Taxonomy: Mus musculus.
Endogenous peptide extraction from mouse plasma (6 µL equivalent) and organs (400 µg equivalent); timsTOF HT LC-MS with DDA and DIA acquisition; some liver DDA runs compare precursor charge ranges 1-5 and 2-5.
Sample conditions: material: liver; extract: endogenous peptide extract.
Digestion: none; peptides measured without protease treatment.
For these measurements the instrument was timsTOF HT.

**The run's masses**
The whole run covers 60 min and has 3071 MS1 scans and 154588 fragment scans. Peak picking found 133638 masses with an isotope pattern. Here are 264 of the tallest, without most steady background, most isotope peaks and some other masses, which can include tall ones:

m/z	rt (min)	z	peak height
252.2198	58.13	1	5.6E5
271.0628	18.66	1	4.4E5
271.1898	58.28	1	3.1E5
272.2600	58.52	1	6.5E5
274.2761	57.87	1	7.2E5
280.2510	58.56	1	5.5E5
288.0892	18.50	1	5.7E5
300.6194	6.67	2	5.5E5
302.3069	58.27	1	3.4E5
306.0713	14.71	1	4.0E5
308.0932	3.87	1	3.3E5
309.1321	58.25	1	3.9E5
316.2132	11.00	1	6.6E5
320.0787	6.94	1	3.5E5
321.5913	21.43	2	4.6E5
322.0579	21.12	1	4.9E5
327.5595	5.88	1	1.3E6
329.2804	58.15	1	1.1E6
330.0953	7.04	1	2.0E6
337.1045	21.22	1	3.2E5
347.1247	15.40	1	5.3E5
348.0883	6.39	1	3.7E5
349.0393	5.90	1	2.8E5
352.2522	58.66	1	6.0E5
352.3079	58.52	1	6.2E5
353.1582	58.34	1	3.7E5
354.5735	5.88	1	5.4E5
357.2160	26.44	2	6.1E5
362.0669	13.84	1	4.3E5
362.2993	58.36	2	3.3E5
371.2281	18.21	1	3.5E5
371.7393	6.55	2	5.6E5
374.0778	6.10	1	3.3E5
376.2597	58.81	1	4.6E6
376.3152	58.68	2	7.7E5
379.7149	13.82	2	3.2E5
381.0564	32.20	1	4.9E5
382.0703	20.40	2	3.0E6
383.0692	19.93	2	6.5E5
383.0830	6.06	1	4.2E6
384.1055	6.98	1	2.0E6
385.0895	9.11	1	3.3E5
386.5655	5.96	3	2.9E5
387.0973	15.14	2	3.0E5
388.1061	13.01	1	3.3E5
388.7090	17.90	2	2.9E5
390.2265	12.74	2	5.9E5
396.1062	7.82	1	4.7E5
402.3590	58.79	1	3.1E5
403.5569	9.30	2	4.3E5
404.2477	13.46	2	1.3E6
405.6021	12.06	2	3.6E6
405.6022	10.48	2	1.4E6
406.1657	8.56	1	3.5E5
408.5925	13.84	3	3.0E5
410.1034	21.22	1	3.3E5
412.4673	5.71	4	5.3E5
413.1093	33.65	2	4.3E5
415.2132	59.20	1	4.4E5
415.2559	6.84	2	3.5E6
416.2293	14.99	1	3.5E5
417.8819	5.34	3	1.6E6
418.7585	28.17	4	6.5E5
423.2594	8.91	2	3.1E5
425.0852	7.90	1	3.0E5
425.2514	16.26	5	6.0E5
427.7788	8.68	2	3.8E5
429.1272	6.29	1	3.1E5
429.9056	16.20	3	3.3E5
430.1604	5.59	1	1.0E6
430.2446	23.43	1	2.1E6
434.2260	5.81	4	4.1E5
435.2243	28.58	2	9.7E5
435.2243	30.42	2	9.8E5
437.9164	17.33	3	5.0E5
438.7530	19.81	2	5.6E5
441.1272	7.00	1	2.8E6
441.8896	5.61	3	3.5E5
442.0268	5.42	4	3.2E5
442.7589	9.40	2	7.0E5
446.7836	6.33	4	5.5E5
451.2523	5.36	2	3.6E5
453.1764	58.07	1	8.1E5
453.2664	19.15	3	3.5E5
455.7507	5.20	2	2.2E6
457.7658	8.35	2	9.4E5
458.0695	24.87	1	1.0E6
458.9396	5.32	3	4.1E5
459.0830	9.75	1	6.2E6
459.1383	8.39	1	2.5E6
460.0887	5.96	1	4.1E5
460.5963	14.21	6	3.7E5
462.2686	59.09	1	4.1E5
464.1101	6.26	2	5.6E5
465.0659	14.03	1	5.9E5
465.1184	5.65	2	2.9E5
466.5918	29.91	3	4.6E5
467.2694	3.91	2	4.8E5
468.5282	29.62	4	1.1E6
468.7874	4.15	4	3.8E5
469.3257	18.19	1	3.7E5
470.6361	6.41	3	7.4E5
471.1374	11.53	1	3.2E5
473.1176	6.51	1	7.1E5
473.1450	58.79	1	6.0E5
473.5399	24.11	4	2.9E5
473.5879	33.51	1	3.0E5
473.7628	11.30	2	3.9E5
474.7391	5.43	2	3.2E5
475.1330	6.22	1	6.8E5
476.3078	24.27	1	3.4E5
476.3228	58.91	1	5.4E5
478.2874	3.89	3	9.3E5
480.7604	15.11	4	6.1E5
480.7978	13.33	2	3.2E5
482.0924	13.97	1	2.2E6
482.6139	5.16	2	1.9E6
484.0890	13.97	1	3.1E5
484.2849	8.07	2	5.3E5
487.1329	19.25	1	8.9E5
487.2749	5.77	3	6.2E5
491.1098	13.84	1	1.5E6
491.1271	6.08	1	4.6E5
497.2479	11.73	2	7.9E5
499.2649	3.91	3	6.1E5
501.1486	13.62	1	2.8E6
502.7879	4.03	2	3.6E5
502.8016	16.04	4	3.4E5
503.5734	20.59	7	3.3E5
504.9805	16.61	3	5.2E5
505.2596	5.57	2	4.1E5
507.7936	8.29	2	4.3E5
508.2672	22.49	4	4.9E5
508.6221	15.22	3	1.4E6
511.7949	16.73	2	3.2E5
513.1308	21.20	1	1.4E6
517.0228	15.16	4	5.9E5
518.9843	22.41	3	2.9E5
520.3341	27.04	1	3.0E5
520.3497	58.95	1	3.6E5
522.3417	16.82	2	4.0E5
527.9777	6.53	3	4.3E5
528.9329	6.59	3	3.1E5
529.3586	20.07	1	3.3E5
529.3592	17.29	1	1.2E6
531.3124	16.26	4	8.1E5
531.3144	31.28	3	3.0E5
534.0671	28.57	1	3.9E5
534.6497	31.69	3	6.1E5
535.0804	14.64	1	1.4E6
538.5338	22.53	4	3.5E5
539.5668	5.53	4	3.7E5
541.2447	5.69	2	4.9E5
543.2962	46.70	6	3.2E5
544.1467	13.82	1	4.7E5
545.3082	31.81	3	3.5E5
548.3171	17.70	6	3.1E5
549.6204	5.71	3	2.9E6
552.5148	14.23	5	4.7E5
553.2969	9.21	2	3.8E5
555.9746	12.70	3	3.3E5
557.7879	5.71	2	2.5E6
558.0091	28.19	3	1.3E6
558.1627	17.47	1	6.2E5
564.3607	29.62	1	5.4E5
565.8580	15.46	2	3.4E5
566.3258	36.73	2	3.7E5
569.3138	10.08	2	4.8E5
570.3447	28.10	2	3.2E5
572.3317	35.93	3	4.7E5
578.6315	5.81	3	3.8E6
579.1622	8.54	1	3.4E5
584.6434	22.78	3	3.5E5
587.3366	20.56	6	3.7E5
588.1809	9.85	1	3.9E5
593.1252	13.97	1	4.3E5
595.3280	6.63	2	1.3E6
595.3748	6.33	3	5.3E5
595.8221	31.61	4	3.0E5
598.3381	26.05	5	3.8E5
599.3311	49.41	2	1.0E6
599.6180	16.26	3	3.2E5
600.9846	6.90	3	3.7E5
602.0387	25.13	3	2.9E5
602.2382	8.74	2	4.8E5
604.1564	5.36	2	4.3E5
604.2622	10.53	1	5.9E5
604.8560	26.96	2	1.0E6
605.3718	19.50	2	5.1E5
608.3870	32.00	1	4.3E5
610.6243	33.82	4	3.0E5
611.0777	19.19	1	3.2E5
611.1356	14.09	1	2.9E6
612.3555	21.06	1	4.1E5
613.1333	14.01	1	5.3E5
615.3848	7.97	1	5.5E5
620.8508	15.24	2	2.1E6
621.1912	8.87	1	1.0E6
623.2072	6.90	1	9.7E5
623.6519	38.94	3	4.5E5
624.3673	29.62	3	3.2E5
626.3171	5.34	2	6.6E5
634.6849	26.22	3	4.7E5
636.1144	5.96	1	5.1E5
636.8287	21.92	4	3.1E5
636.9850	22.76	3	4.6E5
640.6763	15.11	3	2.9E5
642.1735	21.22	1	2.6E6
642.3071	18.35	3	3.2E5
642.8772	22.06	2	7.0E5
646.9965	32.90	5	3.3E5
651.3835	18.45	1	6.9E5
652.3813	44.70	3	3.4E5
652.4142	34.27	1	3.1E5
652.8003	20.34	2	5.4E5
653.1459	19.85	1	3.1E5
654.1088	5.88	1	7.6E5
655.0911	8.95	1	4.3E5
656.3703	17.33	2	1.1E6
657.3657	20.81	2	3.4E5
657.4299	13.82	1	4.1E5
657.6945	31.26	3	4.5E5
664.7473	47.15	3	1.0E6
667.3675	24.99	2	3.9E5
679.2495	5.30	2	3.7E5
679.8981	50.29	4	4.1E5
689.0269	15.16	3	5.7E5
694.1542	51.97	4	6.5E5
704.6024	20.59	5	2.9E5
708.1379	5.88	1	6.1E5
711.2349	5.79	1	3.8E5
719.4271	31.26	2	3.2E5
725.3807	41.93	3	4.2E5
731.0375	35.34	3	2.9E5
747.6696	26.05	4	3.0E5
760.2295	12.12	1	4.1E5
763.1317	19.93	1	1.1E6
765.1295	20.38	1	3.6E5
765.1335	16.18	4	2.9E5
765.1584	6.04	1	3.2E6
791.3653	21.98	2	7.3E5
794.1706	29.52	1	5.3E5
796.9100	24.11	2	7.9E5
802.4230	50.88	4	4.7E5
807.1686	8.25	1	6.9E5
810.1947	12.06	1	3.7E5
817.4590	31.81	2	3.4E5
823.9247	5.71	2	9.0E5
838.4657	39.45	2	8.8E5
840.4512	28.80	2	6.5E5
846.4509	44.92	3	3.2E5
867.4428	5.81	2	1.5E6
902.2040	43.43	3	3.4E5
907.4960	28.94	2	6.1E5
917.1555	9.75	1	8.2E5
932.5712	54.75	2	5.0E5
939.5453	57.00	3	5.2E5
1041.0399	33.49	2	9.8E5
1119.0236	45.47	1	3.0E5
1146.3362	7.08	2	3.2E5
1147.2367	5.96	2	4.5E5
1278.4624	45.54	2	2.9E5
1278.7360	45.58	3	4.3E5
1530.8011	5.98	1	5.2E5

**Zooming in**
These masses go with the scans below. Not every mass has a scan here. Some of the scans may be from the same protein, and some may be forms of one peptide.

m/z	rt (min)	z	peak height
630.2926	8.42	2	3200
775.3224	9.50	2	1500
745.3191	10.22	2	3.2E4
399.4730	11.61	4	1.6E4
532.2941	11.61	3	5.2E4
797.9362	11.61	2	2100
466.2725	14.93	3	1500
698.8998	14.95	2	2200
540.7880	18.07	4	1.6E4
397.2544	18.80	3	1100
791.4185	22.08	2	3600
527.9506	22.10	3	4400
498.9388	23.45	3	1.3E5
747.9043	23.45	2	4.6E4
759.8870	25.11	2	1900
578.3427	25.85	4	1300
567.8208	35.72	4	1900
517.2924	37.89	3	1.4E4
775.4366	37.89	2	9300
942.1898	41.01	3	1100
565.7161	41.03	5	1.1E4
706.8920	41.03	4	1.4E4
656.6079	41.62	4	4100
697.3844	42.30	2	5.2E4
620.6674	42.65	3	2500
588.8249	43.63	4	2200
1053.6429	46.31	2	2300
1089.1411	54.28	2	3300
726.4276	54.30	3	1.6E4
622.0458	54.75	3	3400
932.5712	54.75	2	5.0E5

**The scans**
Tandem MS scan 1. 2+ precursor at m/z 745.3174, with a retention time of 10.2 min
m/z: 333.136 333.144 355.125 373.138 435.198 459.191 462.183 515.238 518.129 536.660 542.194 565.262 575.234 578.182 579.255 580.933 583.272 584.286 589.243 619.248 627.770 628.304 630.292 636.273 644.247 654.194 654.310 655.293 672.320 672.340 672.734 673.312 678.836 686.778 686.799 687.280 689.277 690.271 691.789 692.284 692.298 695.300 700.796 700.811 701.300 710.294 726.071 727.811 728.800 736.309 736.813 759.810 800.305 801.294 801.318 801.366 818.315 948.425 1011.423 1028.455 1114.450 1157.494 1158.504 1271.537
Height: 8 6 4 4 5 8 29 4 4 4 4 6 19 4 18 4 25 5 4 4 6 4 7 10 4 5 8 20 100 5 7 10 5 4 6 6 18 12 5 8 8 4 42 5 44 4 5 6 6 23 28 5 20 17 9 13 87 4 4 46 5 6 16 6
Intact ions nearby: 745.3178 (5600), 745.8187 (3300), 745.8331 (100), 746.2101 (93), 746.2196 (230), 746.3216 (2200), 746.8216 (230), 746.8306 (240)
Fragment matches: {"672.32": "y(6)", "818.32": "b(7)", "1028.46": "b(9)", "701.30": "b(12)++ 13C", "700.80": "b(12)++", "462.18": "y(4)", "736.81": "p-NH3++", "583.27": "internal-PIENE", "736.31": "p-H2O++", "800.31": "b(7)-H2O", "655.29": "y(6)-NH3", "575.23": "b(5)", "689.28": "b(6)", "579.26": "b(10)++", "801.29": "b(7)-NH3", "801.37": "y(7)", "636.27": "b(11)++", "654.31": "y(6)-H2O", "692.28": "b(12)-NH3++", "630.29": "y(11)++", "1271.54": "b(11)", "333.14": "y(3)", "1157.49": "b(10)", "627.77": "b(11)-NH3++", "1114.45": "y(10)-NH3", "691.79": "b(12)-H2O++", "373.14": "internal-ENE", "1011.42": "b(9)-NH3", "355.13": "internal-ENE-H2O"}
Peptide: DDKSENEPIENEA
Confidence: 99%
Source protein: Succinate--CoA ligase [GDP-forming] subunit beta, mitochondrial (Suclg2, Q9Z2I8)

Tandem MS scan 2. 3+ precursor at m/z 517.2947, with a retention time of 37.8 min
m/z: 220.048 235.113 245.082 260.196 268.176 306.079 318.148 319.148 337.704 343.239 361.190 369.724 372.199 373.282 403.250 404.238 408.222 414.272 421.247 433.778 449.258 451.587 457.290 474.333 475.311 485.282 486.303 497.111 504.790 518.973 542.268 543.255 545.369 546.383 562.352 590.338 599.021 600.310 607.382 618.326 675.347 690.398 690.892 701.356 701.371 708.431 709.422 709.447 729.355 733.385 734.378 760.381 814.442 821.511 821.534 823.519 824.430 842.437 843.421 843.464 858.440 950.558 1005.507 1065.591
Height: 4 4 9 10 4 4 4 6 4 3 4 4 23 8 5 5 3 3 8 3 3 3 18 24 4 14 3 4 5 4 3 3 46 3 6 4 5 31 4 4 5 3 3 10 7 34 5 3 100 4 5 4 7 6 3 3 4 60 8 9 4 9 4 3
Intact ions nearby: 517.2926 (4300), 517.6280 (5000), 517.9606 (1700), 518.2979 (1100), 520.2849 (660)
Fragment matches: {"729.36": "b(6)", "842.44": "b(7)", "545.37": "y(5)", "708.43": "y(6)", "600.31": "b(5)", "474.33": "y(4)", "372.20": "b(3)", "457.29": "a(4)", "485.28": "b(4)", "260.20": "y(2)", "701.36": "a(6)", "950.56": "y(8)", "373.28": "y(3)", "701.37": "b(12)-NH3++", "814.44": "a(7)", "821.51": "y(7)", "824.43": "b(7)-H2O", "1005.51": "b(8)", "1065.59": "y(9)", "414.27": "internal-ATIK"}
Peptide: RSQIDELYATIKI
Confidence: 99%
Source protein: Long-chain-fatty-acid--CoA ligase 1 (Acsl1, P41216)

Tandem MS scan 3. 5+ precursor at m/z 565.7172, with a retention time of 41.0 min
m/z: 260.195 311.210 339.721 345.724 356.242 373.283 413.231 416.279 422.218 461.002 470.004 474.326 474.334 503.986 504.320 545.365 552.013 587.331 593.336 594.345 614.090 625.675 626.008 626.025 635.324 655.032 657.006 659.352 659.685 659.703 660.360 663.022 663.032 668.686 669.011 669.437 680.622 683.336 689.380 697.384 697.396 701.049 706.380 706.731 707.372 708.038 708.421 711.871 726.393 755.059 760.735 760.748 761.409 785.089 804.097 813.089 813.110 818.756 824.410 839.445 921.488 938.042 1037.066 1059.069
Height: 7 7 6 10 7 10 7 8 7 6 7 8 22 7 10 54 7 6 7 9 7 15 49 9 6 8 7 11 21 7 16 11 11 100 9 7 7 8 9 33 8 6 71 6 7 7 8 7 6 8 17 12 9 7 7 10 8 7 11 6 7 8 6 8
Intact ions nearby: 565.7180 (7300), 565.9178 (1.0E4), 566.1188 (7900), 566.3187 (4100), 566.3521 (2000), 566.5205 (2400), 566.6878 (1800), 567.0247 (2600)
Relative to scan 2, the neutral mass is about 1274.69 Da heavier. Recurring here: that scan's y(2), y(3), y(4), y(5) and y(6).
Fragment matches: {"668.69": "b(16)+++", "706.38": "b(17)+++", "545.37": "y(5)", "697.38": "y(12)++", "760.74": "b(18)+++", "625.68": "b(15)+++", "373.28": "y(3)", "1059.07": "b(17)++", "474.33": "y(4)", "708.42": "y(6)", "260.20": "y(2)", "356.24": "b(3)", "921.49": "y(15)-H2O++", "587.33": "b(14)+++"}
Peptide: AKRPELRNYFRSQIDELYATIKI
Confidence: 90%
Source protein: Long-chain-fatty-acid--CoA ligase 1 (Acsl1, P41216)

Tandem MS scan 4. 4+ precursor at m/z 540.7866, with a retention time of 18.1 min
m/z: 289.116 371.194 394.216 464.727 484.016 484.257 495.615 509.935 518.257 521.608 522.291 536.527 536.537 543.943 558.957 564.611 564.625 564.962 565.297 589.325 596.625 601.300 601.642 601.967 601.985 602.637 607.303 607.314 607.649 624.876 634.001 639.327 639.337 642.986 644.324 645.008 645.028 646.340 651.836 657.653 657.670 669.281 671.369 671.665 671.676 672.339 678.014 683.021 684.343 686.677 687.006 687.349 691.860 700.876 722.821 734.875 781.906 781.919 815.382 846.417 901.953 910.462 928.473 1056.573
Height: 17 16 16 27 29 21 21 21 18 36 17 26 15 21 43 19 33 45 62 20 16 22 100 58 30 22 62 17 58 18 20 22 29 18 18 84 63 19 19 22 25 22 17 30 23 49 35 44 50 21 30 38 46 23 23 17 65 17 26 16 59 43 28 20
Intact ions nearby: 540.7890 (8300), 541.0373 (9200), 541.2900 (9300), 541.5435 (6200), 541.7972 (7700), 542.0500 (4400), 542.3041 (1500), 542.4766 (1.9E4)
Fragment matches: {"645.01": "y(16)+++", "781.91": "y(13)++", "565.30": "b(14)+++ 13C", "901.95": "y(15)-NH3++", "684.34": "y(6)", "691.86": "y(12)-NH3++", "564.96": "b(14)+++", "683.02": "y(17)+++", "910.46": "y(15)++", "521.61": "y(13)+++", "564.63": "y(14)+++", "928.47": "y(8)", "815.38": "y(7)", "536.53": "p-NH3++++", "1056.57": "y(9)", "607.31": "y(15)+++", "846.42": "y(14)++", "371.19": "internal-LQE"}
Peptide: LNLQEYQSKKLMSEHGVR
Confidence: 99%
Source protein: Succinate--CoA ligase [GDP-forming] subunit beta, mitochondrial (Suclg2, Q9Z2I8)

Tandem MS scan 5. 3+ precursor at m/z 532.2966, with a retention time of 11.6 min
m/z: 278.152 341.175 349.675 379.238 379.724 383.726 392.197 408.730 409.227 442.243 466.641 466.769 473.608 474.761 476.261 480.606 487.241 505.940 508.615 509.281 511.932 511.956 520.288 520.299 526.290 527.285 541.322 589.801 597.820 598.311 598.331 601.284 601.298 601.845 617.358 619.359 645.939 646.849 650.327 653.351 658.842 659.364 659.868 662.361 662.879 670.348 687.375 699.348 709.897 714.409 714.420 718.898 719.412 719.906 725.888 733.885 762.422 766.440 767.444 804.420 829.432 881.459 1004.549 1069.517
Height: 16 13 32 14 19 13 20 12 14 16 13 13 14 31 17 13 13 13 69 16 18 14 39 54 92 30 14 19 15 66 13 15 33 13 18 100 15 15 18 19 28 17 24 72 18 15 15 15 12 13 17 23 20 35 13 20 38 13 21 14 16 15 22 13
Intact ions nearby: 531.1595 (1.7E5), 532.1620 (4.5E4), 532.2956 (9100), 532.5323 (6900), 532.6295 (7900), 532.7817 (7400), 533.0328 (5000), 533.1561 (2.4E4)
Fragment matches: {"619.36": "y(5)", "526.29": "p-H2O+++", "662.36": "y(11)++", "508.62": "y(13)+++", "598.31": "y(10)++", "520.29": "y(4)", "762.42": "y(13)++", "659.87": "b(12)++ 13C", "718.90": "y(12)++", "392.20": "y(3)", "589.80": "y(10)-NH3++", "653.35": "y(11)-H2O++", "659.36": "b(12)++", "714.42": "b(7)", "278.15": "y(2)", "829.43": "b(8)", "881.46": "y(7)", "766.44": "y(6)", "709.90": "y(12)-H2O++"}
Peptide: ASIKKGEDFVKNMK
Confidence: 99%
Source protein: Malate dehydrogenase, mitochondrial (Mdh2, P08249)

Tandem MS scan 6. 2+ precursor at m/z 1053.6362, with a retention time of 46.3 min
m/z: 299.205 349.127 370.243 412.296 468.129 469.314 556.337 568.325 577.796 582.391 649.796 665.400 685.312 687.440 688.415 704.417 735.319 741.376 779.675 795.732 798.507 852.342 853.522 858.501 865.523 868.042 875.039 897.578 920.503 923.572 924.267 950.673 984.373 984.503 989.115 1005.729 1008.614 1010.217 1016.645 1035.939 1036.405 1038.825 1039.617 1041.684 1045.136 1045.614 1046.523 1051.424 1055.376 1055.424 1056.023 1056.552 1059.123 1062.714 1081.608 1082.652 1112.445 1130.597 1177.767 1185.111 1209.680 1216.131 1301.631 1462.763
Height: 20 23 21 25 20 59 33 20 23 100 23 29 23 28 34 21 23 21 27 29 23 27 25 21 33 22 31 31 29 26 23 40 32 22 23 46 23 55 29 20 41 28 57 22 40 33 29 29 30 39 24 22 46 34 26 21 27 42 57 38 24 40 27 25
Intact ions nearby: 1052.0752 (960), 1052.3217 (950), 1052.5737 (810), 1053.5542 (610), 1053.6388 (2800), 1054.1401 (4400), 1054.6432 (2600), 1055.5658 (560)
Fragment matches: {"582.39": "b(6)", "469.31": "b(5)", "1045.14": "p-NH3++", "897.58": "y(8)", "687.44": "y(6)", "923.57": "b(20)++", "1209.68": "b(14)", "1008.61": "y(9)-NH3", "370.24": "b(4)", "858.50": "b(19)-NH3++", "1082.65": "y(10)", "299.21": "b(3)"}
Peptide: AKVAVLGASGGIGQPLSLLLKN
Confidence: 90%
Source protein: Malate dehydrogenase, mitochondrial (Mdh2, P08249)

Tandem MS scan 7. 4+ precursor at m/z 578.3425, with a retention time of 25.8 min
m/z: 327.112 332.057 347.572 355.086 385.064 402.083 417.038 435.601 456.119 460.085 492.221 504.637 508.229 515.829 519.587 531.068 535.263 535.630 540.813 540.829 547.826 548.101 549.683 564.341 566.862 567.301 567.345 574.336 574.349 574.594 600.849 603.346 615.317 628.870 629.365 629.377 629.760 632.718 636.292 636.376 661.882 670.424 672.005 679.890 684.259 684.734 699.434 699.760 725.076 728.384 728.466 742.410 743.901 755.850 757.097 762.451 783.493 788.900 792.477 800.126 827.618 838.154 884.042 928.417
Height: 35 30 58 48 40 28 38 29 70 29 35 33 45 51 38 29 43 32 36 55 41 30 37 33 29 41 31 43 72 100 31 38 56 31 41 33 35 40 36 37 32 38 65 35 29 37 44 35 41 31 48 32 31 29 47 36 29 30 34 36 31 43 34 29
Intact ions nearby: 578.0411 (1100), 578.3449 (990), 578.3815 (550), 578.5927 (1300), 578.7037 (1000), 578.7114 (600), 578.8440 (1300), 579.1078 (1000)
Fragment matches: {"615.32": "b(6)", "632.72": "y(17)+++", "884.04": "y(16)++", "728.38": "b(7)", "783.49": "y(7)-NH3"}
Peptide: NTAKEALEAAKRLNAKEIVLK
Confidence: 60%
Other possibilities: none of these, 40%
Source protein: Succinate--CoA ligase [GDP-forming] subunit beta, mitochondrial (Suclg2, Q9Z2I8), if the peptide is right

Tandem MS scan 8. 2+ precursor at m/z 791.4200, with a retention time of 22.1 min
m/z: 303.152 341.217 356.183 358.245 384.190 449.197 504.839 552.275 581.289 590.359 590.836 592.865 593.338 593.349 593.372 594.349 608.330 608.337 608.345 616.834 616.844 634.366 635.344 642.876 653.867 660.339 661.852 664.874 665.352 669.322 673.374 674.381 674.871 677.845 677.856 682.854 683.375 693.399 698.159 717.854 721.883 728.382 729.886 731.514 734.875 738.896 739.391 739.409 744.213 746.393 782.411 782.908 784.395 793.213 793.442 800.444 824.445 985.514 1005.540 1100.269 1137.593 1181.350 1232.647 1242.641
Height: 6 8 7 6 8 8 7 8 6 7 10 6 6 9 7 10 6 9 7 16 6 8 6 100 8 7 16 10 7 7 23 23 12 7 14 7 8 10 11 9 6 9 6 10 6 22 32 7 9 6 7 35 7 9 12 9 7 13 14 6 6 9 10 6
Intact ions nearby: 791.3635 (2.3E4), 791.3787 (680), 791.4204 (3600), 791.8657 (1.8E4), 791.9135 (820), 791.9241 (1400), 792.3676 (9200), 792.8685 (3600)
Fragment matches: {"782.91": "p-NH3++", "739.39": "b(12)++ 13C", "673.37": "b(11)++", "738.90": "b(12)++", "616.83": "b(10)++", "677.86": "y(11)++", "1232.65": "b(10)", "693.40": "y(6)", "341.22": "b(3)", "782.41": "p-H2O++", "734.88": "y(12)++", "729.89": "b(12)-H2O++", "581.29": "b(5)-NH3"}
Peptide: LNLQEYQSKKLMS
Confidence: 99%
Source protein: Succinate--CoA ligase [GDP-forming] subunit beta, mitochondrial (Suclg2, Q9Z2I8)

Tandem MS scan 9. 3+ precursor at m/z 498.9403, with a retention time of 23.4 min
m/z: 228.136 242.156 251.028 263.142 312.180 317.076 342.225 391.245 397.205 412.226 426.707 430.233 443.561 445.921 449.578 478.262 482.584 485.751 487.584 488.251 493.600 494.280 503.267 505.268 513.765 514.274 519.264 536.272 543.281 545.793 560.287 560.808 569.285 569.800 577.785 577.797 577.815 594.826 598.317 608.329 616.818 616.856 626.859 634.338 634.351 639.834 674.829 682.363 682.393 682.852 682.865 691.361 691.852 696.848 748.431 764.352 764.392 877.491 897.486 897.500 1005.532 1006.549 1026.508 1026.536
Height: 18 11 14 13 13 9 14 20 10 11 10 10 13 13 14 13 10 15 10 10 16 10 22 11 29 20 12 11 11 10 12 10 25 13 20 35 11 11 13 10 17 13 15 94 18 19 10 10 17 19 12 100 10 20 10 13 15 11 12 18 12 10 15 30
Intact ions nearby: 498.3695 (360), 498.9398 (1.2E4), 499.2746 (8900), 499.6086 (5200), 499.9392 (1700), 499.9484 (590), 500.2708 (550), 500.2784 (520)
Fragment matches: {"691.36": "y(11)++", "634.34": "y(10)++", "577.80": "y(9)++", "1026.54": "y(8)", "513.77": "y(8)++", "569.29": "y(9)-NH3++", "682.85": "y(11)-NH3++", "228.14": "b(2)", "263.14": "y(2)", "598.32": "b(5)", "682.87": "y(11)-H2O++ 13C", "897.49": "y(7)", "608.33": "b(10)-NH3++", "682.36": "y(11)-H2O++"}
Peptide: LNLQEYQSKKLM
Confidence: 99%
Source protein: Succinate--CoA ligase [GDP-forming] subunit beta, mitochondrial (Suclg2, Q9Z2I8)

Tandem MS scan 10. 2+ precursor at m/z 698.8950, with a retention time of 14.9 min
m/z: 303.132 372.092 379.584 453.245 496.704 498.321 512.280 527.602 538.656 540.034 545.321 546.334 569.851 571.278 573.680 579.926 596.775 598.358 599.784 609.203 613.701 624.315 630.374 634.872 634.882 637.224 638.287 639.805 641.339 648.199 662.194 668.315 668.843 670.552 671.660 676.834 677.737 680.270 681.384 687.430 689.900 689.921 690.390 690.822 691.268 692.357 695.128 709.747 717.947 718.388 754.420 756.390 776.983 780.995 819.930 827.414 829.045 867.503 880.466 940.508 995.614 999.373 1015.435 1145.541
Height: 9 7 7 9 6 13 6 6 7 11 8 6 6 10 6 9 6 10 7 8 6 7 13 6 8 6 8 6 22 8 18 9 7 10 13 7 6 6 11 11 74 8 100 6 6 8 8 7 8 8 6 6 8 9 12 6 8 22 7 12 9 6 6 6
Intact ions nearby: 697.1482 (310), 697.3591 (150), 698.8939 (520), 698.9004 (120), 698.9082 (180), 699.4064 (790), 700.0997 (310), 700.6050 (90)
Fragment matches: {"690.39": "p-NH3++", "689.90": "p-H2O++", "641.34": "y(6)", "867.50": "y(8)", "303.13": "b(3)", "995.61": "y(9)", "624.32": "y(6)-NH3", "512.28": "b(5)-H2O", "634.87": "y(12)++", "754.42": "y(7)"}
Peptide: QSSVKLLRPQGPS
Confidence: 90%
Source protein: Intermembrane lipid transfer protein VPS13C (Vps13c, Q8BX70)

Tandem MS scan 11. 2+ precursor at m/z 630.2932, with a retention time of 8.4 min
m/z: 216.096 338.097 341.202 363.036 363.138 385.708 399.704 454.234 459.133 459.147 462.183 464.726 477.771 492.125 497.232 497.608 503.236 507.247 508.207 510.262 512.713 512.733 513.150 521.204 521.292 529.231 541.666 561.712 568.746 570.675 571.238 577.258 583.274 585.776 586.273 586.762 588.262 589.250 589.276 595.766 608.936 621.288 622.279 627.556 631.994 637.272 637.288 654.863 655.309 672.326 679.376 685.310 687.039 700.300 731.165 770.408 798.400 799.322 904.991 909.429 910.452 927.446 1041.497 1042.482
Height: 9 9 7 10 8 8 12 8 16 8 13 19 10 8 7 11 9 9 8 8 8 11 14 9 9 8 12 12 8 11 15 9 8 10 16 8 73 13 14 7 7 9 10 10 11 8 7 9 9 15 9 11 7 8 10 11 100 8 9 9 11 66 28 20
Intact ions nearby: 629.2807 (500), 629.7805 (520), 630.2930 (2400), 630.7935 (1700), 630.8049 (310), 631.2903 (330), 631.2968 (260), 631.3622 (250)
Relative to scan 1, this peptide measures about 230.05 Da lighter. Shared peaks include that scan's y(4) and y(6). Shifted by that mass, divided by the ion's charge: scan 1's b(7) to 588.26 (b(5) here), b(9) to 798.40 (b(7) here), b(10) to 927.45 (b(8) here), b(11) to 1041.50 (b(9) here), b(12)++ to 585.78 (b(10)++ here).
Fragment matches: {"798.40": "b(7)", "588.26": "b(5)", "927.45": "b(8)", "1041.50": "b(9)", "571.24": "b(5)-NH3", "672.33": "y(6)", "462.18": "y(4)", "399.70": "b(7)++", "512.73": "b(9)-NH3++", "770.41": "a(7)", "685.31": "b(6)", "585.78": "b(10)++", "621.29": "p-H2O++", "577.26": "b(10)-NH3++", "909.43": "b(8)-H2O", "583.27": "internal-PIENE"}
Peptide: KSENEPIENEA
Confidence: 99%
Source protein: Succinate--CoA ligase [GDP-forming] subunit beta, mitochondrial (Suclg2, Q9Z2I8)

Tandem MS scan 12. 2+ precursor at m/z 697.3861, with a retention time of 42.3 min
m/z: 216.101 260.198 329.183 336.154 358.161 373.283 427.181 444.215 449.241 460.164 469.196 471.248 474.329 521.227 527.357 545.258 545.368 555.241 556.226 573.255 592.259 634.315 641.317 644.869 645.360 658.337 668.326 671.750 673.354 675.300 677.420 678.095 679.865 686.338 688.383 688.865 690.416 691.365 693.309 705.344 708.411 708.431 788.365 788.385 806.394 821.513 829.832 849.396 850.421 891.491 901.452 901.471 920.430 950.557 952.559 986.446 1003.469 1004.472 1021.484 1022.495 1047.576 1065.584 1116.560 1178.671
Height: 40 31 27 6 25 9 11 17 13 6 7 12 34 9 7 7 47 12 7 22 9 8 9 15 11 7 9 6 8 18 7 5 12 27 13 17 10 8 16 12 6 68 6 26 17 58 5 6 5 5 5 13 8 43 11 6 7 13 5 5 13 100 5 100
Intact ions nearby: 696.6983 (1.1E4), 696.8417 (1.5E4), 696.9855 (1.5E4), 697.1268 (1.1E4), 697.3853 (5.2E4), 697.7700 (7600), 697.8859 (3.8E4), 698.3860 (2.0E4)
Compared with scan 2, the neutral mass is about 156.10 Da lighter. Shared peaks include that scan's y(2), y(3), y(4), y(5), y(6), y(7), y(8) and y(9). Shifted by that mass: that scan's b(3) to 216.10 (b(2) here), b(4) to 329.18 (b(3) here), b(5) to 444.22 (b(4) here), b(6) to 573.26 (b(5) here), b(7) to 686.34 (b(6) here).
Fragment matches: {"1178.67": "y(10)", "1065.58": "y(9)", "708.43": "y(6)", "821.51": "y(7)", "545.37": "y(5)", "950.56": "y(8)", "216.10": "b(2)", "474.33": "y(4)", "260.20": "y(2)", "329.18": "b(3)", "686.34": "b(6)", "358.16": "internal-IDE", "573.26": "b(5)", "688.87": "p-NH3++", "444.22": "b(4)", "644.87": "y(11)-H2O++", "1047.58": "y(9)-H2O", "688.38": "p-H2O++", "449.24": "internal-LYAT", "1004.47": "b(9)-NH3", "555.24": "b(5)-H2O", "471.25": "internal-IDEL", "427.18": "b(4)-NH3", "645.36": "y(11)-NH3++", "690.42": "y(6)-H2O", "521.23": "internal-DELY", "373.28": "y(3)", "668.33": "b(6)-H2O", "920.43": "b(8)", "556.23": "b(5)-NH3", "545.26": "a(5)", "1003.47": "b(9)-H2O", "527.36": "y(5)-H2O", "849.40": "b(7)", "336.15": "internal-YAT", "1116.56": "b(10)-H2O", "1022.50": "b(9) 13C", "1021.48": "b(9)"}
Peptide: SQIDELYATIKI
Confidence: 99%
Source protein: Long-chain-fatty-acid--CoA ligase 1 (Acsl1, P41216)

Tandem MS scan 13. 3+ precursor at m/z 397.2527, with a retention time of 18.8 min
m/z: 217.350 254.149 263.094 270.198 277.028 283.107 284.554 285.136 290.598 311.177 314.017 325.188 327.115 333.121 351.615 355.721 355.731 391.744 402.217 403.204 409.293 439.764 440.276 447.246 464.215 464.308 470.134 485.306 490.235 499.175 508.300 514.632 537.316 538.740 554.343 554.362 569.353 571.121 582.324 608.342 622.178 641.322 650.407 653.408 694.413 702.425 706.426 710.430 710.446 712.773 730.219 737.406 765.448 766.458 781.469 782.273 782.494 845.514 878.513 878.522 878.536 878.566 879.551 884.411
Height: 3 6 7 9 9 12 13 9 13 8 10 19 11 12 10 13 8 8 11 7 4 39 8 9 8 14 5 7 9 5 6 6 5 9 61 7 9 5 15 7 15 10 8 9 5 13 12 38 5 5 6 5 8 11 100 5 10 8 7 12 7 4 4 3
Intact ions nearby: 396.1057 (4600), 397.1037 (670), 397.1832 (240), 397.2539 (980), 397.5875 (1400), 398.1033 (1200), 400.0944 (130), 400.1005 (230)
Fragment matches: {"781.47": "y(8)", "554.34": "y(5)", "439.76": "y(9)++", "710.43": "y(7)", "325.19": "internal-PAGV", "355.72": "y(7)++", "878.52": "y(9)", "653.41": "y(6)", "254.15": "internal-GVP", "537.32": "y(5)-NH3"}
Peptide: VVIPAGVPRKPG
Confidence: 90%
Source protein: Malate dehydrogenase, mitochondrial (Mdh2, P08249)

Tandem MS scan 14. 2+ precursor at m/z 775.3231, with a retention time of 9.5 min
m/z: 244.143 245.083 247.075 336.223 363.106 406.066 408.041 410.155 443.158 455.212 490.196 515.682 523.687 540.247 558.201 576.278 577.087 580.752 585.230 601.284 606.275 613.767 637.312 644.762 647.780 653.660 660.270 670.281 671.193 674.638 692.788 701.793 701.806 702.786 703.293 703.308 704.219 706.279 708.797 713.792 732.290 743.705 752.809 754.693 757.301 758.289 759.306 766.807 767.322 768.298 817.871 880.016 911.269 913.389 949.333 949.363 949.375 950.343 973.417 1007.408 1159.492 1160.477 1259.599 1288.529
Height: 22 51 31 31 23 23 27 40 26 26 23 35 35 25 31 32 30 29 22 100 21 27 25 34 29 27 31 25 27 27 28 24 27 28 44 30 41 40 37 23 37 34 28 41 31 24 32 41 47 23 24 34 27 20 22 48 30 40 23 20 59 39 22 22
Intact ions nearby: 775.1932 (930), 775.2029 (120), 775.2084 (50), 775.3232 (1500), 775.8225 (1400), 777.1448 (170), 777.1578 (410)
Fragment matches: {"601.28": "y(5)", "1159.49": "b(10)", "949.36": "b(8)", "766.81": "p-NH3++", "706.28": "b(6)", "644.76": "b(11)++", "247.08": "b(2)", "692.79": "b(12)-H2O++", "701.79": "b(12)++", "973.42": "y(8)", "490.20": "b(4)", "1288.53": "b(11)"}
Peptide: MDDKSENEPIENE
Confidence: 99%
Source protein: Succinate--CoA ligase [GDP-forming] subunit beta, mitochondrial (Suclg2, Q9Z2I8)

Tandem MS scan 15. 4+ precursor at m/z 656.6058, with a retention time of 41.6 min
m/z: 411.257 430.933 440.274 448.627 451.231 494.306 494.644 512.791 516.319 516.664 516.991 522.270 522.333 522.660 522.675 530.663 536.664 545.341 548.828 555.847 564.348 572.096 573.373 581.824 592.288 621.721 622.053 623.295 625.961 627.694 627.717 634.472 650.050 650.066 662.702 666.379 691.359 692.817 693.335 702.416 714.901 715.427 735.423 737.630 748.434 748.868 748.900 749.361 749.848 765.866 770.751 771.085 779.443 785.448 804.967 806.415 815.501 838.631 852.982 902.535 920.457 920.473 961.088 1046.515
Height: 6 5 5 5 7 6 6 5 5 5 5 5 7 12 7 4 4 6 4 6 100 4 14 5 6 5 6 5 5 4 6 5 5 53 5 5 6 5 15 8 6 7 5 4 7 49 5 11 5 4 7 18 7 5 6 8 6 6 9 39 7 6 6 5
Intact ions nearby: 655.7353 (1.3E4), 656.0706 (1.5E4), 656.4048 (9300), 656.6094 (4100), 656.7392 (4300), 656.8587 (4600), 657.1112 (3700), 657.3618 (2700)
Fragment matches: {"564.35": "y(10)++", "748.87": "b(13)++", "902.54": "y(8)", "771.09": "y(20)+++ 13C", "693.34": "b(7)", "573.37": "y(5)", "806.42": "b(8)", "702.42": "y(6)", "920.46": "b(9)", "770.75": "y(20)+++", "451.23": "b(4)", "815.50": "y(7)", "714.90": "y(12)++", "691.36": "b(12)++", "522.27": "b(5)"}
Peptide: [Acetyl]-TAVHAGNINFKWDPKSLEIRTLA
Confidence: 99%
Source protein: Catenin alpha-1 (Ctnna1, P26231)

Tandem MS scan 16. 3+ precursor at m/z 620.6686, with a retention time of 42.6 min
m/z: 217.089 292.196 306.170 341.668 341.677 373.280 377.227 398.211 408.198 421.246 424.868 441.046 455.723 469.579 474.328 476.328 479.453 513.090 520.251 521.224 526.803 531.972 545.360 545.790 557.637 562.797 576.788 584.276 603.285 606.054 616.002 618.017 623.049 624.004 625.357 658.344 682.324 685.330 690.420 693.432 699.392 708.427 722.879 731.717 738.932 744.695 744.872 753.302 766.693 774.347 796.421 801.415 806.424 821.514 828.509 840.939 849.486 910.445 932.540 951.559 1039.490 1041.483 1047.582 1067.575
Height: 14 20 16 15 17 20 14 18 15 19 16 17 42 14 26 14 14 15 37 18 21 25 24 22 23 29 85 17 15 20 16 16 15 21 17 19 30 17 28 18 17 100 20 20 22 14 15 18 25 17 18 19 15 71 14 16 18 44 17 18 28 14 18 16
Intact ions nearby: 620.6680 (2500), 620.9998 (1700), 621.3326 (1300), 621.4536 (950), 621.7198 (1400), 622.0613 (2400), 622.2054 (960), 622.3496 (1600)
Against scan 2, this peptide measures about 310.12 Da heavier. Recurring here: scan 2's y(3), y(4), y(5), y(6) and y(7). Moved by the same mass: scan 2's b(3) to 682.32 (b(5) here), b(5) to 910.45 (b(7) here), b(6) to 1039.49 (b(8) here).
Fragment matches: {"708.43": "y(6)", "576.79": "b(9)++", "821.51": "y(7)", "910.45": "b(7)", "455.72": "b(7)++", "520.25": "b(8)++", "682.32": "b(5)", "1039.49": "b(8)", "690.42": "y(6)-H2O", "474.33": "y(4)", "545.36": "y(5)", "373.28": "y(3)", "521.22": "internal-DELY", "398.21": "b(6)++", "1047.58": "y(9)-H2O", "932.54": "y(8)-H2O", "685.33": "b(11)-NH3++", "341.67": "b(5)++"}
Peptide: YFRSQIDELYATIKI
Confidence: 99%
Source protein: Long-chain-fatty-acid--CoA ligase 1 (Acsl1, P41216)

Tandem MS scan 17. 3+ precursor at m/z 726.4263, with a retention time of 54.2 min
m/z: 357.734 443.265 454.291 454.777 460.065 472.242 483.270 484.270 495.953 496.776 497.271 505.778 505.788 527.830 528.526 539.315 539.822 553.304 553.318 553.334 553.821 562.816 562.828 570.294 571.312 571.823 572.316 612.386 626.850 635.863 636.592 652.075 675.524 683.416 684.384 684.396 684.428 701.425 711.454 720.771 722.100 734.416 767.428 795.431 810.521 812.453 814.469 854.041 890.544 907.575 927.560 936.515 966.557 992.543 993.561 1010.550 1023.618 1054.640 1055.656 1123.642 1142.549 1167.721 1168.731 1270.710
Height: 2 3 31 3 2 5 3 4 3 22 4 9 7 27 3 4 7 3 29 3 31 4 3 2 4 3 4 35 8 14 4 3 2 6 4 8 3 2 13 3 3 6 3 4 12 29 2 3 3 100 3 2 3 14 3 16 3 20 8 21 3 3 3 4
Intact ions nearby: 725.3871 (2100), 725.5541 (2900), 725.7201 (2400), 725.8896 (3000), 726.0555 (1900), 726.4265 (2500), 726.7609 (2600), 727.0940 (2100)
Fragment matches: {"907.58": "y(8)", "612.39": "y(5)", "454.29": "y(8)++", "553.82": "b(10)-H2O++ 13C", "553.32": "b(10)-H2O++", "812.45": "b(7)", "527.83": "y(9)++", "496.78": "b(9)-H2O++", "1123.64": "b(10)", "1054.64": "y(9)", "1010.55": "b(9)", "992.54": "b(9)-H2O", "635.86": "b(11)++", "711.45": "y(6)", "810.52": "y(7)", "505.78": "b(9)++", "626.85": "b(11)-H2O++", "684.40": "b(6)", "683.42": "y(12)++", "472.24": "b(4)", "497.27": "b(9)-NH3++", "795.43": "b(7)-NH3", "571.31": "b(5)", "1270.71": "b(11)", "684.38": "b(12)++", "890.54": "y(8)-NH3", "553.30": "b(5)-H2O", "443.27": "internal-FPVV", "1168.73": "y(10) 13C", "1167.72": "y(10)"}
Peptide: DDLKVLQPTIFPVVPRLLN
Confidence: 99%
Source protein: Long-chain-fatty-acid--CoA ligase 1 (Acsl1, P41216)

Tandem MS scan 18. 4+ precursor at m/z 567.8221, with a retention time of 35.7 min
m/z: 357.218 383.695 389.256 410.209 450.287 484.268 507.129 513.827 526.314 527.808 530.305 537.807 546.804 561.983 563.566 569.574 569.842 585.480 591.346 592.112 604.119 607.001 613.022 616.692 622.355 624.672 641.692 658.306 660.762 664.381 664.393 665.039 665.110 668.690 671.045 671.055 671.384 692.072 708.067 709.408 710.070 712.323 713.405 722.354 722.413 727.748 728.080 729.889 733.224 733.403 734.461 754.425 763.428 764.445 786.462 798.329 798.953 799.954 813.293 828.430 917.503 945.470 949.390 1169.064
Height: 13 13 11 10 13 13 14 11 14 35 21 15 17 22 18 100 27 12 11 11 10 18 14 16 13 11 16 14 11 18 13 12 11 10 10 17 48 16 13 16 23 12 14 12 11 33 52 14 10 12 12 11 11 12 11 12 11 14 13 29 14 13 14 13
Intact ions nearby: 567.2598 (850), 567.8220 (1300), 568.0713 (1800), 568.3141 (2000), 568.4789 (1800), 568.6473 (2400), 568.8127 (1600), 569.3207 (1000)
Fragment matches: {"728.08": "y(18)+++ 13C", "727.75": "y(18)+++", "828.43": "b(8)", "664.38": "y(10)++", "563.57": "p-NH3++++", "357.22": "b(4)", "708.07": "b(18)+++", "733.40": "b(13)-H2O++", "764.45": "y(12)++", "513.83": "y(8)++", "798.95": "b(14)++", "671.05": "y(16)+++"}
Peptide: SGIVRNNSLWDKLIFHKIQ
Confidence: 99%
Source protein: Long-chain-fatty-acid--CoA ligase 1 (Acsl1, P41216)

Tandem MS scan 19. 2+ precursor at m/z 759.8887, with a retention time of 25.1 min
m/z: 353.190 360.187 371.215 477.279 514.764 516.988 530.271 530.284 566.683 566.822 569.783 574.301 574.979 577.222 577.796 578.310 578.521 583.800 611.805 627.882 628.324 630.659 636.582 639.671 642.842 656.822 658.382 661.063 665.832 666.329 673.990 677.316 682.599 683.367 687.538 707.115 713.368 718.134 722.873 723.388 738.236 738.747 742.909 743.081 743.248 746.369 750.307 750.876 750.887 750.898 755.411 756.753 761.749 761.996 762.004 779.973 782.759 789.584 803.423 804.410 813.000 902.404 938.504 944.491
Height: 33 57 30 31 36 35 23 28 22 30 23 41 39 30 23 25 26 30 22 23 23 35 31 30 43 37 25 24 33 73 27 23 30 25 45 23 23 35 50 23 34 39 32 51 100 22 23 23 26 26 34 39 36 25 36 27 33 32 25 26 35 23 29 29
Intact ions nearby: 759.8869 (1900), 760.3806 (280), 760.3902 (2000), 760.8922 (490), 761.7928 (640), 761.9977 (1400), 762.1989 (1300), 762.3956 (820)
Fragment matches: {"360.19": "y(5)", "642.84": "y(18)++", "656.82": "b(18)-H2O++", "665.83": "b(18)++", "530.28": "y(7)", "628.32": "b(17)-H2O++", "713.37": "b(19)-H2O++", "750.88": "p-H2O++"}
Peptide: SFLKGGGGGGGGGGLGGGLG
Confidence: 60%
Other possibilities: none of these, 40%
Source protein: Calpain small subunit 1 (Capns1, O88456), if the peptide is right

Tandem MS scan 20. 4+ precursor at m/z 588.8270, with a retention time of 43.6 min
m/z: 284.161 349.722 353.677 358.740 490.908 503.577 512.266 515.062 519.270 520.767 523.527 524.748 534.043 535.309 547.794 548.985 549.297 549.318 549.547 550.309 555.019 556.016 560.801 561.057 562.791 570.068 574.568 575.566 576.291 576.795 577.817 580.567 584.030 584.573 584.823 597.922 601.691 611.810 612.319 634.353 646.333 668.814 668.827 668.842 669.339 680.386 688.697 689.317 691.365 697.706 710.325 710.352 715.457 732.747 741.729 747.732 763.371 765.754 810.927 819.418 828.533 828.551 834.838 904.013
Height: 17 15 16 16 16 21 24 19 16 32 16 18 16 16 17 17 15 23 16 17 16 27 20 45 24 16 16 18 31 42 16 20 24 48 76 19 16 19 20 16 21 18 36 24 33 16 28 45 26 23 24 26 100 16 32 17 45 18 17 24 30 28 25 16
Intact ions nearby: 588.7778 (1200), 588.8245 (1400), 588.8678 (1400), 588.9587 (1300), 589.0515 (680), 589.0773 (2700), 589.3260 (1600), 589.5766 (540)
Fragment matches: {"715.46": "y(5)", "584.82": "p-NH3++++ 13C", "584.57": "p-NH3++++", "689.32": "b(5)-NH3", "576.80": "b(9)++ 13C", "668.83": "b(11)++", "576.29": "b(9)++", "828.55": "y(6)", "710.35": "b(12)-H2O++", "819.42": "b(6)", "512.27": "b(8)++", "611.81": "b(10)++", "601.69": "y(15)+++", "353.68": "b(5)++", "349.72": "y(5)-NH3++"}
Peptide: RMFDRIFGQANTSLKRWLL
Confidence: 99%
Source protein: Long-chain-fatty-acid--CoA ligase 1 (Acsl1, P41216)

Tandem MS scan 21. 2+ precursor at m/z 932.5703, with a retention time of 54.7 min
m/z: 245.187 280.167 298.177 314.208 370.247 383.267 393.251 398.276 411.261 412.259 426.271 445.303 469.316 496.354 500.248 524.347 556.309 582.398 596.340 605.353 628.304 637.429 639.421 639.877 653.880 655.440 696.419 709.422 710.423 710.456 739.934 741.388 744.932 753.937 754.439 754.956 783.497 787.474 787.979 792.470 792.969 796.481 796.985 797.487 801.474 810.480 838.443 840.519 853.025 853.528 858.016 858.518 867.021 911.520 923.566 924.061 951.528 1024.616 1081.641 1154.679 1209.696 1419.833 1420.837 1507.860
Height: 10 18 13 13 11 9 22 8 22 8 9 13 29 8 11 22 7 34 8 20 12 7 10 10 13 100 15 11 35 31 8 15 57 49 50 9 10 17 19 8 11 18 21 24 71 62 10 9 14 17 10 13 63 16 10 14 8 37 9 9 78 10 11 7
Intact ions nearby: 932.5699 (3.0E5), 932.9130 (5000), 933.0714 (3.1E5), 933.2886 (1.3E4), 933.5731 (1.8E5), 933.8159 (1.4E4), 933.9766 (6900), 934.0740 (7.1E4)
Against scan 6, this peptide measures about 242.13 Da lighter. Shared peaks include scan 6's b(4), b(5), b(6) and b(14). Shifted by that mass: scan 6's y(6) to 445.30 (y(4) here), y(8) to 655.44 (y(6) here), y(10) to 840.52 (y(8) here).
Fragment matches: {"655.44": "y(6)", "1209.70": "b(14)", "801.47": "b(18)-H2O++", "867.02": "b(19)++", "810.48": "b(18)++", "744.93": "b(17)-H2O++", "754.44": "b(17)++ 13C", "753.94": "b(17)++", "1024.62": "b(12)", "710.42": "b(16)++", "582.40": "b(6)", "710.46": "b(8)", "469.32": "b(5)", "797.49": "b(9)", "411.26": "internal-PLSL", "524.35": "internal-PLSLL", "605.35": "b(14)++", "280.17": "internal-PLS-H2O", "924.06": "p-NH3++", "298.18": "internal-PLS", "858.52": "b(19)-H2O++ 13C", "314.21": "internal-LSL", "445.30": "y(4)", "653.88": "b(15)++", "370.25": "b(4)", "1420.84": "b(16) 13C", "245.19": "y(2)", "923.57": "p-H2O++", "858.02": "b(19)-H2O++", "1419.83": "b(16)", "783.50": "y(7)", "639.42": "b(7)", "1081.64": "b(13)", "1154.68": "y(12)", "383.27": "internal-VAVL", "840.52": "y(8)", "398.28": "internal-KVAV", "637.43": "y(6)-H2O"}
Peptide: AKVAVLGASGGIGQPLSLLL
Confidence: 99%
Source protein: Malate dehydrogenase, mitochondrial (Mdh2, P08249)

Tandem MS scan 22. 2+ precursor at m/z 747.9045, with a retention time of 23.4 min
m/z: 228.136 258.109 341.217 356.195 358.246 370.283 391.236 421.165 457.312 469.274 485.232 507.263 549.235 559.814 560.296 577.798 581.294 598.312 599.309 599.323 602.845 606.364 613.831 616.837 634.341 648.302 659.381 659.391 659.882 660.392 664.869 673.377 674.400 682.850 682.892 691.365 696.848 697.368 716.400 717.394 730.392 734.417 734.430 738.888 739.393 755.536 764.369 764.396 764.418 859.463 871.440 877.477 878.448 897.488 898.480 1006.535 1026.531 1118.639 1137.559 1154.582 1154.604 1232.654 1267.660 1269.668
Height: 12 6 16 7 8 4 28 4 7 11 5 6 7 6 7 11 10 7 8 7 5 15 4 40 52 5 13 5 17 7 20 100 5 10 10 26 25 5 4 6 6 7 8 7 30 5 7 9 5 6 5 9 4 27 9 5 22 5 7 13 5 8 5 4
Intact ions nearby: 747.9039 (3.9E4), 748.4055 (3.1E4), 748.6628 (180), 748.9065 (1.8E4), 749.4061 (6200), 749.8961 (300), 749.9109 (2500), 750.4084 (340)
Same neutral mass as scan 9, in a different charge state and at about the same time. Recurring here: that scan's b(2), b(5), y(7), y(8), y(9)++, y(10)++ and y(11)++.
Fragment matches: {"673.38": "b(11)++", "634.34": "y(10)++", "616.84": "b(10)++", "739.39": "p-NH3++", "391.24": "y(3)", "897.49": "y(7)", "691.37": "y(11)++", "1026.53": "y(8)", "664.87": "b(11)-NH3++", "341.22": "b(3)", "606.36": "y(5)", "1154.58": "y(9)", "228.14": "b(2)", "577.80": "y(9)++", "469.27": "b(4)", "581.29": "b(5)-NH3", "682.85": "y(11)-NH3++", "1232.65": "b(10)", "1137.56": "y(9)-NH3", "356.20": "internal-NLQ", "457.31": "internal-SKKL", "598.31": "b(5)", "738.89": "p-H2O++", "734.42": "y(6)", "717.39": "y(6)-NH3", "258.11": "internal-QE", "1267.66": "y(10)", "485.23": "internal-NLQE", "871.44": "b(7)-H2O", "370.28": "internal-KKL", "716.40": "y(6)-H2O"}
Peptide: LNLQEYQSKKLM
Confidence: 99%
Source protein: Succinate--CoA ligase [GDP-forming] subunit beta, mitochondrial (Suclg2, Q9Z2I8)

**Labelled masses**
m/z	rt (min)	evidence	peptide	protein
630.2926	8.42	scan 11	KSENEPIENEA	Suclg2
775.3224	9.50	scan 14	MDDKSENEPIENE	Suclg2
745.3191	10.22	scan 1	DDKSENEPIENEA	Suclg2
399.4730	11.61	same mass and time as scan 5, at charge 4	ASIKKGEDFVKNMK	Mdh2
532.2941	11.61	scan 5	ASIKKGEDFVKNMK	Mdh2
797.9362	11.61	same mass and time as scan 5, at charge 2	ASIKKGEDFVKNMK	Mdh2
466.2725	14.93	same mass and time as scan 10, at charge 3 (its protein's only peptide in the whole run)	QSSVKLLRPQGPS	Vps13c (rests on one peptide)
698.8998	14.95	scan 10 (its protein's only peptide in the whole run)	QSSVKLLRPQGPS	Vps13c (rests on one peptide)
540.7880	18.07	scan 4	LNLQEYQSKKLMSEHGVR	Suclg2
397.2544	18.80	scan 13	VVIPAGVPRKPG	Mdh2
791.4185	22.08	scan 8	LNLQEYQSKKLMS	Suclg2
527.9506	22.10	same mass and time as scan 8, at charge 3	LNLQEYQSKKLMS	Suclg2
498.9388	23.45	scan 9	LNLQEYQSKKLM	Suclg2
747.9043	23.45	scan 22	LNLQEYQSKKLM	Suclg2
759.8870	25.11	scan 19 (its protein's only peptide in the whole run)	SFLKGGGGGGGGGGLGGGLG (uncertain)	Capns1, if the peptide is right (rests on one peptide)
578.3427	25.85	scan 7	NTAKEALEAAKRLNAKEIVLK (uncertain)	Suclg2, if the peptide is right
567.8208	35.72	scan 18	SGIVRNNSLWDKLIFHKIQ	Acsl1
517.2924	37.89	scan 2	RSQIDELYATIKI	Acsl1
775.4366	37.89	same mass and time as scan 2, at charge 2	RSQIDELYATIKI	Acsl1
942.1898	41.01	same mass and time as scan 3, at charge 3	AKRPELRNYFRSQIDELYATIKI	Acsl1
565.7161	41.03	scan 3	AKRPELRNYFRSQIDELYATIKI	Acsl1
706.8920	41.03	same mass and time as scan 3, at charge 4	AKRPELRNYFRSQIDELYATIKI	Acsl1
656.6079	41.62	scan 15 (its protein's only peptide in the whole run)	[Acetyl]-TAVHAGNINFKWDPKSLEIRTLA	Ctnna1 (rests on one peptide)
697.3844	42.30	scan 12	SQIDELYATIKI	Acsl1
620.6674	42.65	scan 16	YFRSQIDELYATIKI	Acsl1
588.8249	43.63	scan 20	RMFDRIFGQANTSLKRWLL	Acsl1
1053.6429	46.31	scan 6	AKVAVLGASGGIGQPLSLLLKN	Mdh2
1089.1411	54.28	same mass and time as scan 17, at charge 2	DDLKVLQPTIFPVVPRLLN	Acsl1
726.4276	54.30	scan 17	DDLKVLQPTIFPVVPRLLN	Acsl1
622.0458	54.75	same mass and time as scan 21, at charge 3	AKVAVLGASGGIGQPLSLLL	Mdh2
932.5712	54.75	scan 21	AKVAVLGASGGIGQPLSLLL	Mdh2

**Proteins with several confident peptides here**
- Scans 1, 4, 8, 9, 11, 14 and 22: 6 peptides of Succinate--CoA ligase [GDP-forming] subunit beta, mitochondrial (Suclg2, Q9Z2I8). These scans cover residues 39-56 and 277-290 of its 433 residues. Scan 7 may belong here too.
- Scans 2, 3, 12, 16, 17, 18 and 20: 7 peptides of Long-chain-fatty-acid--CoA ligase 1 (Acsl1, P41216). These scans cover residues 354-391, 404-422 and 677-699 of its 699 residues.
- Scans 5, 6, 13 and 21: 4 peptides of Malate dehydrogenase, mitochondrial (Mdh2, P08249). These scans cover residues 25-46, 96-107 and 325-338 of its 338 residues.